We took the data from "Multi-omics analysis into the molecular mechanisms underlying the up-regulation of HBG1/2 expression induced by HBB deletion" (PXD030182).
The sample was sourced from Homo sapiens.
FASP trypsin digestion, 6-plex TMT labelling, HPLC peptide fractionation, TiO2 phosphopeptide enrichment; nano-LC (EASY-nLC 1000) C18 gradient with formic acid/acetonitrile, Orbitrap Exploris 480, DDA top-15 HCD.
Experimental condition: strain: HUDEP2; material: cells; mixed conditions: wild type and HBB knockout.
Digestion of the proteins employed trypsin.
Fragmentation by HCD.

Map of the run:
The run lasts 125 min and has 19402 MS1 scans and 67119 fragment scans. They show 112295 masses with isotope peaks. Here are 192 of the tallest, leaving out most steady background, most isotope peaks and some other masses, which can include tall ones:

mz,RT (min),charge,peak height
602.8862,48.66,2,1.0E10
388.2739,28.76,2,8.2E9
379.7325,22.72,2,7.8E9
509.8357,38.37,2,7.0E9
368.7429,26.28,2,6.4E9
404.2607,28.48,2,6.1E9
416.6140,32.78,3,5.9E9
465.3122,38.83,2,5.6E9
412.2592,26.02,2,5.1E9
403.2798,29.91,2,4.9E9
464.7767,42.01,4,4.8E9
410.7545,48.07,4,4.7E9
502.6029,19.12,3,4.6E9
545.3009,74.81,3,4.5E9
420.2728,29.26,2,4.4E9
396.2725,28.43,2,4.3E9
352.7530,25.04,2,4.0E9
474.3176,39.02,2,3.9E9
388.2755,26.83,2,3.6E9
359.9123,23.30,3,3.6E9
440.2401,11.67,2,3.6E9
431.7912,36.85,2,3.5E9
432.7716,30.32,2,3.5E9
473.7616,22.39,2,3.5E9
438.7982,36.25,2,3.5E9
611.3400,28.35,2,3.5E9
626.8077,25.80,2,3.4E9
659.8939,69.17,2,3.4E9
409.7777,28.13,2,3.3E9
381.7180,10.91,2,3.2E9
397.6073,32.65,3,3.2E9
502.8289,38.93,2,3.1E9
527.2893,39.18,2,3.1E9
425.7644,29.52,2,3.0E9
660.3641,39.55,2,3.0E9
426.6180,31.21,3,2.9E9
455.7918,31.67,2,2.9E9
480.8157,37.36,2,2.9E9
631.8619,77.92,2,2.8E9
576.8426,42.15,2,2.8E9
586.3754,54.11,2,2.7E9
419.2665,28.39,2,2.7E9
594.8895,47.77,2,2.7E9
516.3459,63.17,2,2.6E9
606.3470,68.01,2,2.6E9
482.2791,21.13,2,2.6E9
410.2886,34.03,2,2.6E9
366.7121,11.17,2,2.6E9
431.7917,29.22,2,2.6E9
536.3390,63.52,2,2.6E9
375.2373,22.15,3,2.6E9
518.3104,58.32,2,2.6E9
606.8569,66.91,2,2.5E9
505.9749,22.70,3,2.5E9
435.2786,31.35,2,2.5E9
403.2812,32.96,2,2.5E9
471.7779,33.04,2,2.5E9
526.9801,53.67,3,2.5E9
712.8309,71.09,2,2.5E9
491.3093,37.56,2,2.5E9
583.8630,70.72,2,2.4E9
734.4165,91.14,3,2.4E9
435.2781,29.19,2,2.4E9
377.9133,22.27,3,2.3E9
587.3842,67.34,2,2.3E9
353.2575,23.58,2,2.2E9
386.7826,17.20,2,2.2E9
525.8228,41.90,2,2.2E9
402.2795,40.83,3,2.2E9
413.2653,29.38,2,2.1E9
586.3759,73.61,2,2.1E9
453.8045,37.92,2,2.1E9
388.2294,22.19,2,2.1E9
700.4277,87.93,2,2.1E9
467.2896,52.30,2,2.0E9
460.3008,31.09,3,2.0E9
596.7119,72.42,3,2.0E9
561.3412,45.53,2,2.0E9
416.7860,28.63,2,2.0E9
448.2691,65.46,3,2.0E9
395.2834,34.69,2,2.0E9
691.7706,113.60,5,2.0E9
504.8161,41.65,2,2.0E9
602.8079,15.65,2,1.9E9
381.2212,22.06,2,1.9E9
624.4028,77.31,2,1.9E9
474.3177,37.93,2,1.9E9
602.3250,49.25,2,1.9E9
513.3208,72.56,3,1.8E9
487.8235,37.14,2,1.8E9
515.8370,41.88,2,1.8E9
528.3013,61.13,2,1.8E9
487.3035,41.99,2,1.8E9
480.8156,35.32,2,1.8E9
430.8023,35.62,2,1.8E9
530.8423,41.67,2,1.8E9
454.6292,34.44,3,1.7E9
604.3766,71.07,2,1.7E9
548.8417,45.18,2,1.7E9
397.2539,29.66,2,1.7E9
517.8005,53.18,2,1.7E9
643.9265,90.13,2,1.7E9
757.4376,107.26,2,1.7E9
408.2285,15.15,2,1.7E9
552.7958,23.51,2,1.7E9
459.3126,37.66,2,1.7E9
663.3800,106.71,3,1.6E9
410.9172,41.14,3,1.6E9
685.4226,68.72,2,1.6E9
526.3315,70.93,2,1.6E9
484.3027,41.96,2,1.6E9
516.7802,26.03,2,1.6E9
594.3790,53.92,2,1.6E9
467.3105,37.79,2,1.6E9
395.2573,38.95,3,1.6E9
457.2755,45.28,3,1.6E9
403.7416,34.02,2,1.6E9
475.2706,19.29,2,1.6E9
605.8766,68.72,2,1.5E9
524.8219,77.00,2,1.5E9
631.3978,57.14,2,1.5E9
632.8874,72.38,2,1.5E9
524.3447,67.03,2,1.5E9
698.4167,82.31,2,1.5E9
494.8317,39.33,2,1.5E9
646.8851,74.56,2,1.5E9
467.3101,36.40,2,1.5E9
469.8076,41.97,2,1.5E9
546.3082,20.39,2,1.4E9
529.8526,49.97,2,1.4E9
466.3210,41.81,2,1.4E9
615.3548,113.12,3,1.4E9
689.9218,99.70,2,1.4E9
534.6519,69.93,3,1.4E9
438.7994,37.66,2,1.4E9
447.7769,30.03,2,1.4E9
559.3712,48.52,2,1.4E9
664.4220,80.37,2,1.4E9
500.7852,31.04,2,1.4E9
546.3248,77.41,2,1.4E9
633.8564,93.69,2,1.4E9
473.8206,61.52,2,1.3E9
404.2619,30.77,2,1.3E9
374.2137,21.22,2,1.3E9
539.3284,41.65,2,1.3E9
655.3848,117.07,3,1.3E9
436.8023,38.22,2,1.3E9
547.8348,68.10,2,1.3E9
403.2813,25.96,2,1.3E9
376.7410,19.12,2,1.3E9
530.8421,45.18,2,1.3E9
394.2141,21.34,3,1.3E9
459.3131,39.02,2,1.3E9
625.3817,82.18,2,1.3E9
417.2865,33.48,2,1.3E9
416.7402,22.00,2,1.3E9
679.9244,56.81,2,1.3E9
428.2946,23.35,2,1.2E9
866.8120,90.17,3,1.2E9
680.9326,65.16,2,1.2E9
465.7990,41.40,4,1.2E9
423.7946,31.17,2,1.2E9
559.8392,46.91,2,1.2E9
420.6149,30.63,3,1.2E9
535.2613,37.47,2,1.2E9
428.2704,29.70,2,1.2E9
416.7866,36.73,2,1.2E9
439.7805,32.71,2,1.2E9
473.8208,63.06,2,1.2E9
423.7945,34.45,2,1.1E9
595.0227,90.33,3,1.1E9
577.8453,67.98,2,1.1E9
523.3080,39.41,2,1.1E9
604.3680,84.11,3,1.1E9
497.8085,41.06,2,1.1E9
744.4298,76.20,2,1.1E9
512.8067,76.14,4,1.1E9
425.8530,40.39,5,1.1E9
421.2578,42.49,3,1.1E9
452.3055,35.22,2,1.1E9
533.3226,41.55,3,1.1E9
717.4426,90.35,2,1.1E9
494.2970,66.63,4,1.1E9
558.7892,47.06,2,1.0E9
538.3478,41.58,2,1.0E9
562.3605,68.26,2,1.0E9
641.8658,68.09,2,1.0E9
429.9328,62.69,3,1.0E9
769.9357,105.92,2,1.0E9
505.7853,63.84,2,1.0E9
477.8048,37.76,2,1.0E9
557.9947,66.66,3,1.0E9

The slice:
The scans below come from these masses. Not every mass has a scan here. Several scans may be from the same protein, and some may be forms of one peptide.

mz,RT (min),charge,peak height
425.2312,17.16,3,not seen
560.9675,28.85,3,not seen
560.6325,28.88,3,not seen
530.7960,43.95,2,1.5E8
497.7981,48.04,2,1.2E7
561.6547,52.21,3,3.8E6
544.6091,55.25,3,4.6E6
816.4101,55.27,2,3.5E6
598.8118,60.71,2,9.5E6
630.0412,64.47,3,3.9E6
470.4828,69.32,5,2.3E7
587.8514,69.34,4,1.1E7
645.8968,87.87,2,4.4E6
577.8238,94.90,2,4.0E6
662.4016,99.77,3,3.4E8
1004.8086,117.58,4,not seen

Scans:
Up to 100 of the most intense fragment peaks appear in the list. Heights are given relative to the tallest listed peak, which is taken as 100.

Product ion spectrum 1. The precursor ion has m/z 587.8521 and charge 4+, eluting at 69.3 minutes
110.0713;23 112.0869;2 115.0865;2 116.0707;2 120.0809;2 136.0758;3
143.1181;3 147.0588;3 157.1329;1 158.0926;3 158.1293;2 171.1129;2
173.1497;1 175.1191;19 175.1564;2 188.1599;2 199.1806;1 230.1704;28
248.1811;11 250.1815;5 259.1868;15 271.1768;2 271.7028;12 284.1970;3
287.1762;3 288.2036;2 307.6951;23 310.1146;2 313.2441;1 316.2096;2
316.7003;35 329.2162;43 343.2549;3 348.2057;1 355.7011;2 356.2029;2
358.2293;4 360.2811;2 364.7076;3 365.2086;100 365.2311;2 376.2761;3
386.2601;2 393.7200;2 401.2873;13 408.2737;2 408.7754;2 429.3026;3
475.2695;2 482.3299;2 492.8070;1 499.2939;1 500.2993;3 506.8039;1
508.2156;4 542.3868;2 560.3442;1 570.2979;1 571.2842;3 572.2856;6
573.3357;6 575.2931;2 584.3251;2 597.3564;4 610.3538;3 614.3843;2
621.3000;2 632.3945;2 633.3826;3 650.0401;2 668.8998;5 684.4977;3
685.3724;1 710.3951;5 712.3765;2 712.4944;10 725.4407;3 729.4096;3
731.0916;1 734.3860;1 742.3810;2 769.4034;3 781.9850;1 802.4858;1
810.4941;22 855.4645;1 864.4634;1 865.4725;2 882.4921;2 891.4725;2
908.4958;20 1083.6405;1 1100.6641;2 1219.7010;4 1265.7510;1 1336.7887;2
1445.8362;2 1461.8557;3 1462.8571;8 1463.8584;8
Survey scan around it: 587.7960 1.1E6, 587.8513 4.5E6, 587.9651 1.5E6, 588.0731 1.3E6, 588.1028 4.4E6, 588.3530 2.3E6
Call: (tmt)-LRDN(deam)GLLAK(tmt)PTHGDIIR (firm)
What each peak is:
175.1191: y1
288.2036: y2
401.2873: y3
573.3357: y5
710.3951: y6
355.7011: y6²⁺
908.4958: y8
1265.7510: y9
633.3826: y9²⁺
1336.7887: y10
668.8998: y10²⁺
725.4407: y11²⁺
781.9850: y12²⁺
810.4941: y13²⁺
343.2549: b1
250.1815: b2²⁺
614.3843: b3
307.6951: b3²⁺
729.4096: b4
365.2086: b4²⁺
393.7200: b5²⁺
506.8039: b7²⁺
1083.6405: b8
650.0401: b14³⁺
158.0926: y1-NH3
271.1768: y2-NH3
891.4725: y8-NH3
482.3299: b2-NH3
597.3564: b3-NH3
712.3765: b4-NH3
356.2029: b4-H2O²⁺
769.4034: b5-NH3
882.4921: b6-NH3
143.1181: int. GL-CO
171.1129: int. GL
284.1970: int. GLL
310.1146: int. HGD
429.3026: int. AK(tmt)
508.2156: int. PTHGD
542.3868: int. LAK(tmt)
621.3000: int. PTHGDI
110.0713: imm H
112.0869: imm R-NH3
230.1704: intact tag

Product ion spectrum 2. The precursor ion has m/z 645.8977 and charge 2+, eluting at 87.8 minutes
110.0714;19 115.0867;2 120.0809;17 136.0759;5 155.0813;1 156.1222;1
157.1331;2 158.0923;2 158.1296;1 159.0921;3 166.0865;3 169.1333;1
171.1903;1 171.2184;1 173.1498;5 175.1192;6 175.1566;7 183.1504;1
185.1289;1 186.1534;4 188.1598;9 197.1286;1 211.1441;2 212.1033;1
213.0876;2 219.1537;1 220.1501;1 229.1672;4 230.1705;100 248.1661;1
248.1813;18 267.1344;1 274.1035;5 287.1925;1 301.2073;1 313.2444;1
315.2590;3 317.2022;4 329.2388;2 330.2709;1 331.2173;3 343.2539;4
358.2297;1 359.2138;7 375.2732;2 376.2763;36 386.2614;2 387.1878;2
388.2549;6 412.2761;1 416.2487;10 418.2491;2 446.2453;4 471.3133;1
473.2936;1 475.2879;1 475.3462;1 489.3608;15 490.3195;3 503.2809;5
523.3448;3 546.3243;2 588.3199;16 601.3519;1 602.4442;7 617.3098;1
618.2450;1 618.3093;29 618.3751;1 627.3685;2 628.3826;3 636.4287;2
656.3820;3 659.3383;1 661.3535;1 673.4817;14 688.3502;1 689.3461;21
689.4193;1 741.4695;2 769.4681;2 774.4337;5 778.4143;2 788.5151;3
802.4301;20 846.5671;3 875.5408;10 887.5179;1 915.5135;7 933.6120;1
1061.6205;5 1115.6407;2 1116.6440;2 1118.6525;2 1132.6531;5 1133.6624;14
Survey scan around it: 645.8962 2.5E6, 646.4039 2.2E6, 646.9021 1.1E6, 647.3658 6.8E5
Call: (tmt)-WSDALIK(tmt) (firm)
What each peak is:
376.2763: y1
489.3608: y2
602.4442: y3
673.4817: y4
788.5151: y5
875.5408: y6
416.2487: b1
503.2809: b2
618.3093: b3
689.3461: b4
802.4301: b5
915.5135: b6
388.2549: a1
475.2879: a2
661.3535: a4
774.4337: a5
887.5179: a6
274.1035: int. SDA
387.1878: int. SDAL
159.0921: imm W
230.1705: intact tag

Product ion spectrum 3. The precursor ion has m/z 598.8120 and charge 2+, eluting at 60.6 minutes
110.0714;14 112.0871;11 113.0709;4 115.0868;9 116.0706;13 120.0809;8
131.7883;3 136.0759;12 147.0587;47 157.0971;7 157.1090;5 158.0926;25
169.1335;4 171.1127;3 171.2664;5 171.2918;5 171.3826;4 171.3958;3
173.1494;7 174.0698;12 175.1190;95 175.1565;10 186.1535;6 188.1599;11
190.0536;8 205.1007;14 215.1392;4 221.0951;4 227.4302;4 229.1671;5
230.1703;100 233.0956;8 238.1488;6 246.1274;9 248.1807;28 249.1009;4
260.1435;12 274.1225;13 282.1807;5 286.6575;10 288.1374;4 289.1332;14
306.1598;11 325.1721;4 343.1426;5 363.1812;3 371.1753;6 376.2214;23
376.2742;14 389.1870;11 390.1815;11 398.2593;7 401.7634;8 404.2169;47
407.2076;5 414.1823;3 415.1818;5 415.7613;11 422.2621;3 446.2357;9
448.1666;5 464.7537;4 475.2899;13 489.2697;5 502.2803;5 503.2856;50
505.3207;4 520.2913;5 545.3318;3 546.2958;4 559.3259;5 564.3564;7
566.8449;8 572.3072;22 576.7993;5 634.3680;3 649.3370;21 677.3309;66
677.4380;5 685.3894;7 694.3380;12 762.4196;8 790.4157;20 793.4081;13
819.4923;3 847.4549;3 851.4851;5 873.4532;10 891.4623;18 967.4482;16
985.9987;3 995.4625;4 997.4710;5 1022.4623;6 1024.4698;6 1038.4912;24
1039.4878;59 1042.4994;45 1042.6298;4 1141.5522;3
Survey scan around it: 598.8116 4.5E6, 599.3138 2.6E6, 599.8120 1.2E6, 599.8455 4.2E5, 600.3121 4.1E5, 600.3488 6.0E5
Call: [+229.1629]-C[+71.0371]VC[+71.0371]ITMR (good)
What each peak is:
175.1190: y1
306.1598: y2
407.2076: y3
520.2913: y4
694.3380: y5
793.4081: y6
404.2169: b1
503.2856: b2
677.3309: b3
790.4157: b4
891.4623: b5
157.1090: y1-H2O
158.0926: y1-NH3
289.1332: y2-NH3
390.1815: y3-NH3
502.2803: y4-H2O
873.4532: b5-H2O
376.2214: a1
475.2899: a2
649.3370: a3
762.4196: a4
371.1753: int. C[+71.0371]IT-H2O
389.1870: int. C[+71.0371]IT
112.0871: imm R-NH3
230.1703: intact tag

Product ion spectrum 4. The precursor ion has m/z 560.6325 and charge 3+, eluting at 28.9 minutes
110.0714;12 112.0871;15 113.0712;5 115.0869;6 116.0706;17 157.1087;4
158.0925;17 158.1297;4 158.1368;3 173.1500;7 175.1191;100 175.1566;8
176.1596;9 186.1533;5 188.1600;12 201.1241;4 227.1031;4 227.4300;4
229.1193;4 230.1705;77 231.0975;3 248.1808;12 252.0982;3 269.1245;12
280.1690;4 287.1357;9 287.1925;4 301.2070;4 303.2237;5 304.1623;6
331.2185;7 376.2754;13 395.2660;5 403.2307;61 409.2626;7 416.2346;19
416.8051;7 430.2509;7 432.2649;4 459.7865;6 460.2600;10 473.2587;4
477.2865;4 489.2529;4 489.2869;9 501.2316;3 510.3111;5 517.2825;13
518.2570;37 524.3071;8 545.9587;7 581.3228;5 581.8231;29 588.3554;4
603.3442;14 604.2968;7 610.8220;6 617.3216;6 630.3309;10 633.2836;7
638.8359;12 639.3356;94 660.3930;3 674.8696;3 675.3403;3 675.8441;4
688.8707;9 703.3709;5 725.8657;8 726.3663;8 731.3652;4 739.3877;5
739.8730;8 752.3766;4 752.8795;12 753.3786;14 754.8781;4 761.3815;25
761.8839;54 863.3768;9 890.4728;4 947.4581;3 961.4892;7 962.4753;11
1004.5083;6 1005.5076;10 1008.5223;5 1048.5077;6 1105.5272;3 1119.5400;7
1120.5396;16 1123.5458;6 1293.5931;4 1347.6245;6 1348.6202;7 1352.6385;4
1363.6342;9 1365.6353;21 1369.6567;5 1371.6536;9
Call: (tmt)-TEK(tmt)TEDDVER (firm)
What each peak is:
175.1191: y1
304.1623: y2
403.2307: y3
518.2570: y4
633.2836: y5
863.3768: y7
610.8220: y8²⁺
675.3403: y9²⁺
331.2185: b1
460.2600: b2
409.2626: b3²⁺
459.7865: b4²⁺
524.3071: b5²⁺
581.8231: b6²⁺
639.3356: b7²⁺
688.8707: b8²⁺
157.1087: y1-H2O
158.0925: y1-NH3
287.1357: y2-NH3
501.2316: y4-NH3
630.3309: b7-H2O²⁺
303.2237: a1
432.2649: a2
201.1241: int. VE-CO
229.1193: int. VE
231.0975: int. TE
588.3554: int. EK(tmt)T
112.0871: imm R-NH3
230.1705: intact tag
675.8441: y9²⁺ isotope

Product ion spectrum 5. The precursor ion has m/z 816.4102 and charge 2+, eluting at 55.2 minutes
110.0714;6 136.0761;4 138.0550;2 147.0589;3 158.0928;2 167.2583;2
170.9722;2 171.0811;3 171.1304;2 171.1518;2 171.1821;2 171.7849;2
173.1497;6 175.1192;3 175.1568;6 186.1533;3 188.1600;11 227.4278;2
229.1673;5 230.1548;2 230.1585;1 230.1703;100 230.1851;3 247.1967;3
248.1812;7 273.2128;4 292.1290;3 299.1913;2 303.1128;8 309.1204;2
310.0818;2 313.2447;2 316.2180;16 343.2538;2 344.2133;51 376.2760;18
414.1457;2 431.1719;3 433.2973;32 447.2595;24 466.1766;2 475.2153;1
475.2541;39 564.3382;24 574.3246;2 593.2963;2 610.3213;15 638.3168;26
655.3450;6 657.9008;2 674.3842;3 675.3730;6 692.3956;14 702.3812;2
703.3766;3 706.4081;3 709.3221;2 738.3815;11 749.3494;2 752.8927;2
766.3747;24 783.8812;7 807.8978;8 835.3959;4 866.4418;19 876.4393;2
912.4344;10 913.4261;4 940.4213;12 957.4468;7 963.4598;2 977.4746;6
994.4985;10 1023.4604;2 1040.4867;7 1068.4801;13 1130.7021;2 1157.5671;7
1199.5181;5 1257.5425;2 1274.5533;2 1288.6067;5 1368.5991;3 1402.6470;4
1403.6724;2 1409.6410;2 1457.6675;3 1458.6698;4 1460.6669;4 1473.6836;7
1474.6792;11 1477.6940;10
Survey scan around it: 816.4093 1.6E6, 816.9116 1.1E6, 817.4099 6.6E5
Call: [+229.1629]-NMYQC[+71.0371]QMGK[+229.1629] (good)
What each peak is:
376.2760: y1
433.2973: y2
564.3382: y3
692.3956: y4
866.4418: y5
994.4985: y6
1157.5671: y7
1288.6067: y8
344.2133: b1
475.2541: b2
638.3168: b3
766.3747: b4
940.4213: b5
1068.4801: b6
1199.5181: b7
674.3842: y4-H2O
675.3730: y4-NH3
977.4746: y6-NH3
749.3494: b4-NH3
316.2180: a1
447.2595: a2
610.3213: a3
738.3815: a4
1040.4867: a6
807.8978: precursor-NH3²⁺
292.1290: int. YQ
303.1128: int. QC[+71.0371]
431.1719: int. QC[+71.0371]Q
466.1766: int. YQC[+71.0371]
136.0761: imm Y
230.1703: intact tag

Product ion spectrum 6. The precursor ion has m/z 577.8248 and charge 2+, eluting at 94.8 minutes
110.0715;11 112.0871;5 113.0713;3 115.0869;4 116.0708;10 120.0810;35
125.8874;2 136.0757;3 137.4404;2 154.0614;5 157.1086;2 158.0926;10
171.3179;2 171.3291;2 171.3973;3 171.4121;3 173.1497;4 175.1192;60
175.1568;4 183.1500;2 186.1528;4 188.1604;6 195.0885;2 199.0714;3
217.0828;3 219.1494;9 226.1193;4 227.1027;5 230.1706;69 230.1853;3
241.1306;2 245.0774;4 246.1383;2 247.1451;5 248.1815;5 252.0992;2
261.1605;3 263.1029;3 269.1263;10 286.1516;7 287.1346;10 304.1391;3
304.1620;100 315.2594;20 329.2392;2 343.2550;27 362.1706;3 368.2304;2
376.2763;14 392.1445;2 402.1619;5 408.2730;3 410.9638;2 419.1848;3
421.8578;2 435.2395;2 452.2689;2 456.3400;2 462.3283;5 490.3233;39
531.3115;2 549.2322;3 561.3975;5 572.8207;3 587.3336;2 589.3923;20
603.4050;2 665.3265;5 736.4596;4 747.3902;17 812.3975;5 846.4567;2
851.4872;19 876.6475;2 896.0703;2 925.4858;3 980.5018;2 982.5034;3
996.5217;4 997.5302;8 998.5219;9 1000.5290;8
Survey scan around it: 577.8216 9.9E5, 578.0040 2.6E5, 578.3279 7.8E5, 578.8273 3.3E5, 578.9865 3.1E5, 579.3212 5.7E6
Call: (tmt)-LFVFDER (firm)
What each peak is:
175.1192: y1
304.1620: y2
419.1848: y3
665.3265: y5
812.3975: y6
343.2550: b1
490.3233: b2
589.3923: b3
736.4596: b4
851.4872: b5
157.1086: y1-H2O
158.0926: y1-NH3
286.1516: y2-H2O
287.1346: y2-NH3
402.1619: y3-NH3
549.2322: y4-NH3
315.2594: a1
462.3283: a2
561.3975: a3
217.0828: int. DE-CO
219.1494: int. FV-CO
245.0774: int. DE
247.1451: int. FV
263.1029: int. FD
362.1706: int. VFD
392.1445: int. FDE
112.0871: imm R-NH3
120.0810: imm F
230.1706: intact tag

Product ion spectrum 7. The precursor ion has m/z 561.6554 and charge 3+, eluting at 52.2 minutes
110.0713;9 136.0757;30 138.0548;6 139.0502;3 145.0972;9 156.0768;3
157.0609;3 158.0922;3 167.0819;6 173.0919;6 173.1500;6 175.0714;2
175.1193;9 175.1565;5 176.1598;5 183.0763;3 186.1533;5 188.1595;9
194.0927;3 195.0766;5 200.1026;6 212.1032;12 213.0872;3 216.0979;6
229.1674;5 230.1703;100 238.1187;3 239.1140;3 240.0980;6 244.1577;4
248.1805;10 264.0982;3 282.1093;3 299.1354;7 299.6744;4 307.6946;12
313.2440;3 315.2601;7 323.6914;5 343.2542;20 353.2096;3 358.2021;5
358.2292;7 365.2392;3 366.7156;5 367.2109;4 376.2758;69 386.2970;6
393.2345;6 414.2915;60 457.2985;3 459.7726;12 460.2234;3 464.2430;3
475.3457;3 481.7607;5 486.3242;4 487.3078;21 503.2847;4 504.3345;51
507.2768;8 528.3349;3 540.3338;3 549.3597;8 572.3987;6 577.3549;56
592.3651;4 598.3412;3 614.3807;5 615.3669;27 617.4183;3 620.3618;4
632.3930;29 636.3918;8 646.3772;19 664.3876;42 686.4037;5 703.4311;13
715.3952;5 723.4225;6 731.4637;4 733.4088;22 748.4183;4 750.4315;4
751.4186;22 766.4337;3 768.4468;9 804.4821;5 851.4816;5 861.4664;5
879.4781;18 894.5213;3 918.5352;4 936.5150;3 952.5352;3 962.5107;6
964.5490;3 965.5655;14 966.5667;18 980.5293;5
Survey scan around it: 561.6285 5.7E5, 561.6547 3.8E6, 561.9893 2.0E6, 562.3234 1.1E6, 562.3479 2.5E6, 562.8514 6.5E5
Call: (tmt)-LAYSSQTAQQK(tmt) (firm)
What each peak is:
376.2758: y1
504.3345: y2
632.3930: y3
703.4311: y4
804.4821: y5
343.2542: b1
414.2915: b2
577.3549: b3
664.3876: b4
751.4186: b5
879.4781: b6
980.5293: b7
486.3242: y2-H2O
487.3078: y2-NH3
244.1577: y2-NH3²⁺
614.3807: y3-H2O
615.3669: y3-NH3
686.4037: y4-NH3
646.3772: b4-H2O
733.4088: b5-H2O
861.4664: b6-H2O
962.5107: b7-H2O
315.2601: a1
386.2970: a2
549.3597: a3
636.3918: a4
723.4225: a5
851.4816: a6
952.5352: a7
145.0972: int. TA-CO
157.0609: int. SS-H2O
173.0919: int. TA
175.0714: int. SS
200.1026: int. AQ
216.0979: int. SQ
136.0757: imm Y
230.1703: intact tag

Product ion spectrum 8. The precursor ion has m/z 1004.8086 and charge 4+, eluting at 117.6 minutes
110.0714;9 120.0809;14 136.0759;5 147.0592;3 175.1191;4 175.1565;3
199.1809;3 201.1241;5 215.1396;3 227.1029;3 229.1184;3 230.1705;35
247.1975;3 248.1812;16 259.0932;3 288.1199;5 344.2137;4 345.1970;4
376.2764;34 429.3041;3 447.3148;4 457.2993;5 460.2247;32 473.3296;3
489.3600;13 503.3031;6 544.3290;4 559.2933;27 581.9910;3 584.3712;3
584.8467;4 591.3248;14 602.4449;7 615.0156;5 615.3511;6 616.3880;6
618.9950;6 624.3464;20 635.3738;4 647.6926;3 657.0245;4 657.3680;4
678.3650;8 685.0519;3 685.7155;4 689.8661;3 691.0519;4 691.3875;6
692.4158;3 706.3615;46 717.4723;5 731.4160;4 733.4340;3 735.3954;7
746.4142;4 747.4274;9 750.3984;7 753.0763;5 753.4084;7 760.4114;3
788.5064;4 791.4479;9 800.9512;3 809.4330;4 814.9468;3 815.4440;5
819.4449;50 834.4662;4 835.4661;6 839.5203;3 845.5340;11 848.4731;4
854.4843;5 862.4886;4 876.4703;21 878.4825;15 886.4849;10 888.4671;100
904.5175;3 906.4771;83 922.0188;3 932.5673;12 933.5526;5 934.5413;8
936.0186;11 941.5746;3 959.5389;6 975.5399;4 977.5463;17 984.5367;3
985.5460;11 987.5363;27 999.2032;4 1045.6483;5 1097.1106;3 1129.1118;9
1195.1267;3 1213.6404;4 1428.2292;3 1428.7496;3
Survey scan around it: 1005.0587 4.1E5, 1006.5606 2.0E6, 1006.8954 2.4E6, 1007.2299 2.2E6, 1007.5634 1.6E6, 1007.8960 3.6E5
Call: (tmt)-AK(tmt)FPEHTIM(ox)AGNVVTGEMVEELILSGADIIK(tmt) (firm)
What each peak is:
376.2764: y1
489.3600: y2
602.4449: y3
717.4723: y4
788.5064: y5
845.5340: y6
932.5673: y7
1045.6483: y8
584.8467: b6²⁺
635.3738: b7²⁺
800.9512: b10²⁺
886.4849: b12²⁺
591.3248: b12³⁺
936.0186: b13²⁺
624.3464: b13³⁺
985.5460: b14²⁺
657.3680: b14³⁺
691.0519: b15³⁺
1129.1118: b17²⁺
753.0763: b17³⁺
692.4158: y11-NH3²⁺
288.1199: int. TGE
110.0714: imm H
120.0809: imm F
230.1705: intact tag
691.3875: b15³⁺ isotope
753.4084: b17³⁺ isotope

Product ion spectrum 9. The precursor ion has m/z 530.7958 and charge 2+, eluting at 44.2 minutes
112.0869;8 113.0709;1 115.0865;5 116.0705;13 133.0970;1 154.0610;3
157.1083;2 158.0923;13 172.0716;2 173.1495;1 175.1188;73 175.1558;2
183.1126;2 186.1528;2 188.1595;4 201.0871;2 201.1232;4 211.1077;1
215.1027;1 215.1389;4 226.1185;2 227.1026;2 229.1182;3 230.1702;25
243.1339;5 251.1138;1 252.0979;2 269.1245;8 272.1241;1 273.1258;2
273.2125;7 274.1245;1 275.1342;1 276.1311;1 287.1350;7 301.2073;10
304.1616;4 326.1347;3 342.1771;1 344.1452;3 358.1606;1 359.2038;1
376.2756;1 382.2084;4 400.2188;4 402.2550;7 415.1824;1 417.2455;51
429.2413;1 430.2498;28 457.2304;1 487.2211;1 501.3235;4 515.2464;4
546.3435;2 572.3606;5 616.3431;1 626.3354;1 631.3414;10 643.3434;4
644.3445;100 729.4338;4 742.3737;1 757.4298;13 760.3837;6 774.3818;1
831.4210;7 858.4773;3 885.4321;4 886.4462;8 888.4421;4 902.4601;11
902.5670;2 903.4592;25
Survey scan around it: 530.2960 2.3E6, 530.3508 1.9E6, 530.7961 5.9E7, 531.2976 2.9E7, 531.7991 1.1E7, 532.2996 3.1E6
Call: (tmt)-AEVDLER (fair)
What each peak is:
175.1188: y1
304.1616: y2
417.2455: y3
631.3414: y5
760.3837: y6
301.2073: b1
430.2498: b2
644.3445: b4
757.4298: b5
157.1083: y1-H2O
158.0923: y1-NH3
287.1350: y2-NH3
400.2188: y3-NH3
515.2464: y4-NH3
742.3737: y6-H2O
626.3354: b4-H2O
273.2125: a1
402.2550: a2
501.3235: a3
729.4338: a5
201.1232: int. EV-CO
211.1077: int. EV-H2O
215.1027: int. VD
215.1389: int. LE-CO
229.1182: int. EV
243.1339: int. LE
326.1347: int. EVD-H2O
344.1452: int. EVD
358.1606: int. DLE
457.2304: int. EVDL
112.0869: imm R-NH3
230.1702: intact tag

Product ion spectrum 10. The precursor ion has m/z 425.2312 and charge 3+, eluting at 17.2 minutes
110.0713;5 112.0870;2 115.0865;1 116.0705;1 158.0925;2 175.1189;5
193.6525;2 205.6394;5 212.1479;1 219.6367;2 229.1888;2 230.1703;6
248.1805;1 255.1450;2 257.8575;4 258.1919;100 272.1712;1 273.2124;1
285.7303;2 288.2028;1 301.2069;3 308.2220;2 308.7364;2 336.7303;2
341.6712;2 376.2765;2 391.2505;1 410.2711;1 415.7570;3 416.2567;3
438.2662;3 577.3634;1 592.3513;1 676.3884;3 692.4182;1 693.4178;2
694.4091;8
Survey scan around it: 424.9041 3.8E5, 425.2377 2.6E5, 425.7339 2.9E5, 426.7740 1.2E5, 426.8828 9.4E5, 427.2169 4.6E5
Call: (tmt)-AHEDSEK(tmt) (good)
What each peak is:
376.2765: y1
592.3513: y3
301.2069: b1
438.2662: b2
219.6367: b2²⁺
341.6712: b4²⁺
273.2124: a1
410.2711: a2
110.0713: imm H
230.1703: intact tag

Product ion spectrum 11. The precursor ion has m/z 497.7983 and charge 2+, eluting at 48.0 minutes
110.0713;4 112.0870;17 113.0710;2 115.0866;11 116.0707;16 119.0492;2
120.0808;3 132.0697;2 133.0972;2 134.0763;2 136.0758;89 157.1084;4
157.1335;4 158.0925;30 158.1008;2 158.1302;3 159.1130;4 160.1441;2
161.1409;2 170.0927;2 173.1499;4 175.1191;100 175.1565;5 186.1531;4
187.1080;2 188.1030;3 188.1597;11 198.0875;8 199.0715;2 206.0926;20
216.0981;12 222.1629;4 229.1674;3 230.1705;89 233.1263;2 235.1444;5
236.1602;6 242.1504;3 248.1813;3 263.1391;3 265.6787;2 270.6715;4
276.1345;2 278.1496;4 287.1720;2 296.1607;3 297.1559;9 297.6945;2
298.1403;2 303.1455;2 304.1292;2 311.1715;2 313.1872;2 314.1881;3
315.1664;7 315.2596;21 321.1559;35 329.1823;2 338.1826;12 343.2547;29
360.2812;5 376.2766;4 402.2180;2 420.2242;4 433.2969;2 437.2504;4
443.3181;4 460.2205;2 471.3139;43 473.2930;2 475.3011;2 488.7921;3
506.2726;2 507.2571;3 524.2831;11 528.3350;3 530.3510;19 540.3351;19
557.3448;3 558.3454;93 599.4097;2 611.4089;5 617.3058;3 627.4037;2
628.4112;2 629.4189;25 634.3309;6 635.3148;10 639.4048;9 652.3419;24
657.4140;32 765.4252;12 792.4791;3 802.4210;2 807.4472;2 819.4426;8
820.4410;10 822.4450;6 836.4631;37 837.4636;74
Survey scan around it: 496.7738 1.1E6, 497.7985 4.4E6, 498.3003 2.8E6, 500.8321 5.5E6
Call: unknown

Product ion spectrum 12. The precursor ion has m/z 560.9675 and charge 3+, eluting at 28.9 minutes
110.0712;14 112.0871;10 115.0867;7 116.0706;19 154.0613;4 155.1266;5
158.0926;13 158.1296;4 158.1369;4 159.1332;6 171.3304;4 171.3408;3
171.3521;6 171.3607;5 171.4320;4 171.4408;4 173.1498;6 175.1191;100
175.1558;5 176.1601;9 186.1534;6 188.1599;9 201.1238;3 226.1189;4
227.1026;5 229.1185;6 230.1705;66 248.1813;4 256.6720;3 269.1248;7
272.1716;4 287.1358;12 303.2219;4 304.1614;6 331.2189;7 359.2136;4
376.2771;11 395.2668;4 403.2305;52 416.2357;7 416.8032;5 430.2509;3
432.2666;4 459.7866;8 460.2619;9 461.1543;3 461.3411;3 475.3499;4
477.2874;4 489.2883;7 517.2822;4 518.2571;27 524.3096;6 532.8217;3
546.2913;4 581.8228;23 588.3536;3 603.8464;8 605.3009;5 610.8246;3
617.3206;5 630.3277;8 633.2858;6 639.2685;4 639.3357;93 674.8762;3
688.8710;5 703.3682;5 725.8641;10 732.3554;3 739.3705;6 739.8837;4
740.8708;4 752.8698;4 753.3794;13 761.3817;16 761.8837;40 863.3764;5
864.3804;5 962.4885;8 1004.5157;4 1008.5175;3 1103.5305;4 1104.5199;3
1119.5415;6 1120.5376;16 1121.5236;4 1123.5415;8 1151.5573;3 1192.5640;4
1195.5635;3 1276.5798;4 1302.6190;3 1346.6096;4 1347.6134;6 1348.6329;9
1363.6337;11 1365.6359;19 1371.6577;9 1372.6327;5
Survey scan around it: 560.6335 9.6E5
Call: (tmt)-TEK(tmt)TEDDVER via the M+1 peak (firm)
What each peak is:
175.1191: y1
304.1614: y2
403.2305: y3
518.2571: y4
633.2858: y5
863.3764: y7
610.8246: y8²⁺
331.2189: b1
460.2619: b2
459.7866: b4²⁺
524.3096: b5²⁺
581.8228: b6²⁺
639.3357: b7²⁺
688.8710: b8²⁺
158.0926: y1-NH3
287.1358: y2-NH3
630.3277: b7-H2O²⁺
303.2219: a1
432.2666: a2
201.1238: int. VE-CO
229.1185: int. VE
461.1543: int. TEDD
588.3536: int. EK(tmt)T
112.0871: imm R-NH3
230.1705: intact tag
864.3804: y7 isotope

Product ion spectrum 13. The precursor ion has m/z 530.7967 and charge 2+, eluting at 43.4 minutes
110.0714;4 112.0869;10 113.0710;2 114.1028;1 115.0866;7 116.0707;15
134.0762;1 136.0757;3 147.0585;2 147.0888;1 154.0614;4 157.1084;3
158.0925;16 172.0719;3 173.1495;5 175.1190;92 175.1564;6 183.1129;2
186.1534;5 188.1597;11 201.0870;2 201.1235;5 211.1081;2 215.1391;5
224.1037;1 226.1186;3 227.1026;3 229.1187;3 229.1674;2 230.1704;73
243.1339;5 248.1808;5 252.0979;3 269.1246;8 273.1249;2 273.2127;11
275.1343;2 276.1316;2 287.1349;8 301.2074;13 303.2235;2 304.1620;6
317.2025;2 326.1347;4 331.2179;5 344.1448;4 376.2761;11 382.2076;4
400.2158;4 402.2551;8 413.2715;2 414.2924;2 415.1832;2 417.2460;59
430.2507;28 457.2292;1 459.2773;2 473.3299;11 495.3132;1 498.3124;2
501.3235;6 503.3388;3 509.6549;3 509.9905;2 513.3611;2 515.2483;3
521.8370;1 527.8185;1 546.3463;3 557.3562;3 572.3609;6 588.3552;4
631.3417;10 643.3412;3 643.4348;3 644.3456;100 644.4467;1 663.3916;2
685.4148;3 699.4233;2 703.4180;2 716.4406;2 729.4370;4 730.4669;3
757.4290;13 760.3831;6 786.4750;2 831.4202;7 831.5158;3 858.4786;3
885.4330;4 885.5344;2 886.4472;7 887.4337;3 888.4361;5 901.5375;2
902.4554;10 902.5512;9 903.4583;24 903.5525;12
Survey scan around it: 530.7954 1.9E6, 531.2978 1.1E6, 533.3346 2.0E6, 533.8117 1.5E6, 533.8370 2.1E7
Call: (tmt)-AEVDLER (tentative)
What each peak is:
175.1190: y1
304.1620: y2
417.2460: y3
631.3417: y5
760.3831: y6
301.2074: b1
430.2507: b2
644.3456: b4
757.4290: b5
157.1084: y1-H2O
158.0925: y1-NH3
287.1349: y2-NH3
400.2158: y3-NH3
515.2483: y4-NH3
273.2127: a1
402.2551: a2
501.3235: a3
729.4370: a5
201.1235: int. EV-CO
211.1081: int. EV-H2O
215.1391: int. LE-CO
229.1187: int. EV
243.1339: int. LE
326.1347: int. EVD-H2O
344.1448: int. EVD
457.2292: int. EVDL
112.0869: imm R-NH3
230.1704: intact tag

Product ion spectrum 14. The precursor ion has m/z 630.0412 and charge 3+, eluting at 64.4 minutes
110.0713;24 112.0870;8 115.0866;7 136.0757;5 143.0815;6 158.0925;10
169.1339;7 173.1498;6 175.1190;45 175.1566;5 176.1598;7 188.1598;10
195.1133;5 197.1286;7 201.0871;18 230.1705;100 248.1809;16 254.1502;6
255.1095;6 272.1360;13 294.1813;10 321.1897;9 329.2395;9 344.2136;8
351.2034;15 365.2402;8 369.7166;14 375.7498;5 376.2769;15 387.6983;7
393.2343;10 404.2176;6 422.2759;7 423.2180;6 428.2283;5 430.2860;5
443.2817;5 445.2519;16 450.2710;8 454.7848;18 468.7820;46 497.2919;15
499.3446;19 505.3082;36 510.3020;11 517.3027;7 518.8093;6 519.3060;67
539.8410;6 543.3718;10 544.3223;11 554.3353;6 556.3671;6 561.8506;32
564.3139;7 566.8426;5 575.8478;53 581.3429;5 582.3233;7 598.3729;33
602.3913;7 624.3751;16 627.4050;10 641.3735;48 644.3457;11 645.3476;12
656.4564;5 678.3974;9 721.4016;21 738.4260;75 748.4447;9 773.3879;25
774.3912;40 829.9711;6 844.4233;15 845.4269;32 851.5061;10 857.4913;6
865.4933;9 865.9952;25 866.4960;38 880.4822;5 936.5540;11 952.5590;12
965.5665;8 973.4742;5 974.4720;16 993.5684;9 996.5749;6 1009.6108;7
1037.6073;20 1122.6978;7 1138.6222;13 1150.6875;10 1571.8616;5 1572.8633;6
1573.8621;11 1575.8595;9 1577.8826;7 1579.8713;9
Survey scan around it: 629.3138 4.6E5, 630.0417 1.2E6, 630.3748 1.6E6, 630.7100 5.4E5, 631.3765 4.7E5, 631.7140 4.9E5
Call: (tmt)-YK(tmt)GETLPPVGVNR (firm)
What each peak is:
175.1190: y1
445.2519: y4
544.3223: y5
641.3735: y6
321.1897: y6²⁺
738.4260: y7
369.7166: y7²⁺
851.5061: y8
952.5590: y9
1138.6222: y11
748.4447: y12²⁺
393.2343: b1
375.7498: b2²⁺
936.5540: b4
468.7820: b4²⁺
1037.6073: b5
519.3060: b5²⁺
1150.6875: b6
575.8478: b6²⁺
624.3751: b7²⁺
158.0925: y1-NH3
272.1360: y2-NH3
428.2283: y4-NH3
721.4016: y7-NH3
510.3020: b5-H2O²⁺
566.8426: b6-H2O²⁺
365.2402: a1
1009.6108: a5
1122.6978: a6
254.1502: int. PVG
294.1813: int. PPV
351.2034: int. PPVG
450.2710: int. PPVGV
564.3139: int. PPVGVN
112.0870: imm R-NH3
136.0757: imm Y
230.1705: intact tag

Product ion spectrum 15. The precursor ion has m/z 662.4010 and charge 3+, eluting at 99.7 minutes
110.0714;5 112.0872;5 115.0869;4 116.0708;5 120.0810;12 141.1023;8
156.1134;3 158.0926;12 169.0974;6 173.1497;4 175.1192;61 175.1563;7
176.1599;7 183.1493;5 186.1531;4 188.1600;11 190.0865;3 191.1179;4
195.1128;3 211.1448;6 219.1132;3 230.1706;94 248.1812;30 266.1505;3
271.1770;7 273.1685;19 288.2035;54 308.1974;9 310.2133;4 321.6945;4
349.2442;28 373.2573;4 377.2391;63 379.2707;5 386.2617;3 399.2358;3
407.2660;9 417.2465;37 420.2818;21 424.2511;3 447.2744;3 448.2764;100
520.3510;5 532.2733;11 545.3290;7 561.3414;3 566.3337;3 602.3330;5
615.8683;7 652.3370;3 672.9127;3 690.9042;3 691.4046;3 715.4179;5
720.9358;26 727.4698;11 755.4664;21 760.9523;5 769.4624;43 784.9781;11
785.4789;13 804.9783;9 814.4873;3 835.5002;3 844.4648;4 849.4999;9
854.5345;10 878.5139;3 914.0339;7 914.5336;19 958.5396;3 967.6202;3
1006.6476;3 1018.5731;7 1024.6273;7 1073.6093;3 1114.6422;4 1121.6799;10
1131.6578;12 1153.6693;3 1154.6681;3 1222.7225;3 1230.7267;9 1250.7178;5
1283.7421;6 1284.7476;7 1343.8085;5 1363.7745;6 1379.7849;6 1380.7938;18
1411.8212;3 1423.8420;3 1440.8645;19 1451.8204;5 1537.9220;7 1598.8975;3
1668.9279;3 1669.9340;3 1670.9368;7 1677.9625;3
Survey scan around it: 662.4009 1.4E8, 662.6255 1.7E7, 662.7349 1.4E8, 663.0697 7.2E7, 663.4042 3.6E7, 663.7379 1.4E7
Call: (tmt)-FAPPLVIK(tmt)EDELR (firm)
What each peak is:
175.1192: y1
288.2035: y2
417.2465: y3
532.2733: y4
1018.5731: y6
1131.6578: y7
566.3337: y7²⁺
1230.7267: y8
615.8683: y8²⁺
1343.8085: y9
1440.8645: y10
720.9358: y10²⁺
1537.9220: y11
769.4624: y11²⁺
804.9783: y12²⁺
377.2391: b1
448.2764: b2
545.3290: b3
755.4664: b5
854.5345: b6
967.6202: b7
727.4698: b9²⁺
784.9781: b10²⁺
849.4999: b11²⁺
158.0926: y1-NH3
271.1770: y2-NH3
399.2358: y3-H2O
1114.6422: y7-NH3
1423.8420: y10-NH3
760.9523: y11-NH3²⁺
349.2442: a1
420.2818: a2
141.1023: int. AP-CO
169.0974: int. AP
183.1493: int. PL-CO
195.1128: int. PP
211.1448: int. PL
266.1505: int. APP
308.1974: int. PPL
310.2133: int. PLV
407.2660: int. PPLV
520.3510: int. PPLVI
602.3330: int. K(tmt)ED
715.4179: int. IK(tmt)ED
112.0872: imm R-NH3
120.0810: imm F
230.1706: intact tag
785.4789: b10²⁺ isotope

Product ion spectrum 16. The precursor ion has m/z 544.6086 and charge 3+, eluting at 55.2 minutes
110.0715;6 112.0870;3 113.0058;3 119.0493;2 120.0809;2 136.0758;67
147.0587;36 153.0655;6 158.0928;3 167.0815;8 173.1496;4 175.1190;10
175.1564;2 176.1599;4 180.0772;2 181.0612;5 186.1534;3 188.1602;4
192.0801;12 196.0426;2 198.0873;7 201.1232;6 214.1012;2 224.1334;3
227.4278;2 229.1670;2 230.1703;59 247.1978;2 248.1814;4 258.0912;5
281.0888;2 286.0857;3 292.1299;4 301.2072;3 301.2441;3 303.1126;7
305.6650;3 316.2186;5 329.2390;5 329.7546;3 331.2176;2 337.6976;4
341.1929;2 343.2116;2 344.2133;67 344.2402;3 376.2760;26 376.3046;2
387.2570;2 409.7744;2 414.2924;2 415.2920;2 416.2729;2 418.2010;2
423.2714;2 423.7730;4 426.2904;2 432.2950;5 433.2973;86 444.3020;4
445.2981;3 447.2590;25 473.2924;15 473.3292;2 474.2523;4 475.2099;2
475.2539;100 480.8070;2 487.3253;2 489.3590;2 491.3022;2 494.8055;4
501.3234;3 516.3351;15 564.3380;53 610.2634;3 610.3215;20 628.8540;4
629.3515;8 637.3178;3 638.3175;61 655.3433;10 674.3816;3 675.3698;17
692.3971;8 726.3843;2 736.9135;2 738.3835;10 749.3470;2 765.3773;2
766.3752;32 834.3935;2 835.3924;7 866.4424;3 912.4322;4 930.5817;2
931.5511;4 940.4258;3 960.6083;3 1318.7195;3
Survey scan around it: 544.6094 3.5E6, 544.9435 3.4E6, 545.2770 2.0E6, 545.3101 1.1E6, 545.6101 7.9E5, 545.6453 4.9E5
The same neutral mass as scan 5, at another charge and at about the same time. Recurring here: that scan's b3, b4, b5, y1, y2, y3, y4 and y5.
Call: [+229.1629]-NMYQC[+71.0371]QMGK[+229.1629] (good)
What each peak is:
376.2760: y1
433.2973: y2
564.3380: y3
692.3971: y4
866.4424: y5
344.2133: b1
475.2539: b2
638.3175: b3
766.3752: b4
940.4258: b5
416.2729: y2-NH3
674.3816: y4-H2O
675.3698: y4-NH3
749.3470: b4-NH3
316.2186: a1
447.2590: a2
610.3215: a3
738.3835: a4
912.4322: a5
292.1299: int. YQ
303.1126: int. QC[+71.0371]
136.0758: imm Y
230.1703: intact tag

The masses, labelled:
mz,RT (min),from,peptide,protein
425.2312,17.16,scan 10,(tmt)-AHEDSEK(tmt),RABEP2
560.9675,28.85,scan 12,(tmt)-TEK(tmt)TEDDVER via the M+1 peak,KIF13A
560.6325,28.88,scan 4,(tmt)-TEK(tmt)TEDDVER,KIF13A
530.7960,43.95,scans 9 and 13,(tmt)-AEVDLER (uncertain),"GMPR (or a close relative), if the peptide is right"
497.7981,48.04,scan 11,unassigned,-
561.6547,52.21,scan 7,(tmt)-LAYSSQTAQQK(tmt),KIF13A
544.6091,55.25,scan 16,[+229.1629]-NMYQC[+71.0371]QMGK[+229.1629],POLR1B (or a close relative)
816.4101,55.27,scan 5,[+229.1629]-NMYQC[+71.0371]QMGK[+229.1629],POLR1B (or a close relative)
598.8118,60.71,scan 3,[+229.1629]-C[+71.0371]VC[+71.0371]ITMR,POLR1B (or a close relative)
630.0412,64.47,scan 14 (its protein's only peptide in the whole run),(tmt)-YK(tmt)GETLPPVGVNR,ACOT1 (or a close relative) (rests on one peptide)
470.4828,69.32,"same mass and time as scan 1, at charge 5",(tmt)-LRDN(deam)GLLAK(tmt)PTHGDIIR,OAT
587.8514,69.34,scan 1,(tmt)-LRDN(deam)GLLAK(tmt)PTHGDIIR,OAT
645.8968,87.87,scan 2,(tmt)-WSDALIK(tmt),KIF13A
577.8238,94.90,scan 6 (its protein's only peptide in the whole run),(tmt)-LFVFDER,TSTD2 (rests on one peptide)
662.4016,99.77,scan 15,(tmt)-FAPPLVIK(tmt)EDELR,OAT
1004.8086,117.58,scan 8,(tmt)-AK(tmt)FPEHTIM(ox)AGNVVTGEMVEELILSGADIIK(tmt),GMPR

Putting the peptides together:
- Scans 1 and 15: 2 peptides of Ornithine aminotransferase, mitochondrial (OAT, P04181). These scans cover residues 397-426 of its 439 residues.
- Scans 2, 4, 7 and 12: 3 peptides of Kinesin-like protein KIF13A (KIF13A, Q9H1H9). These scans cover residues 649-659, 1098-1104 and 1120-1129 of its 1805 residues.
- Scans 3, 5 and 16: 2 peptides of Isoform 3 of DNA-directed RNA polymerase I subunit RPA2 (POLR1B, Q9H9Y6-3). These scans cover residues 723-731 and 904-910 of its 1173 residues. Each could also come from a close relative.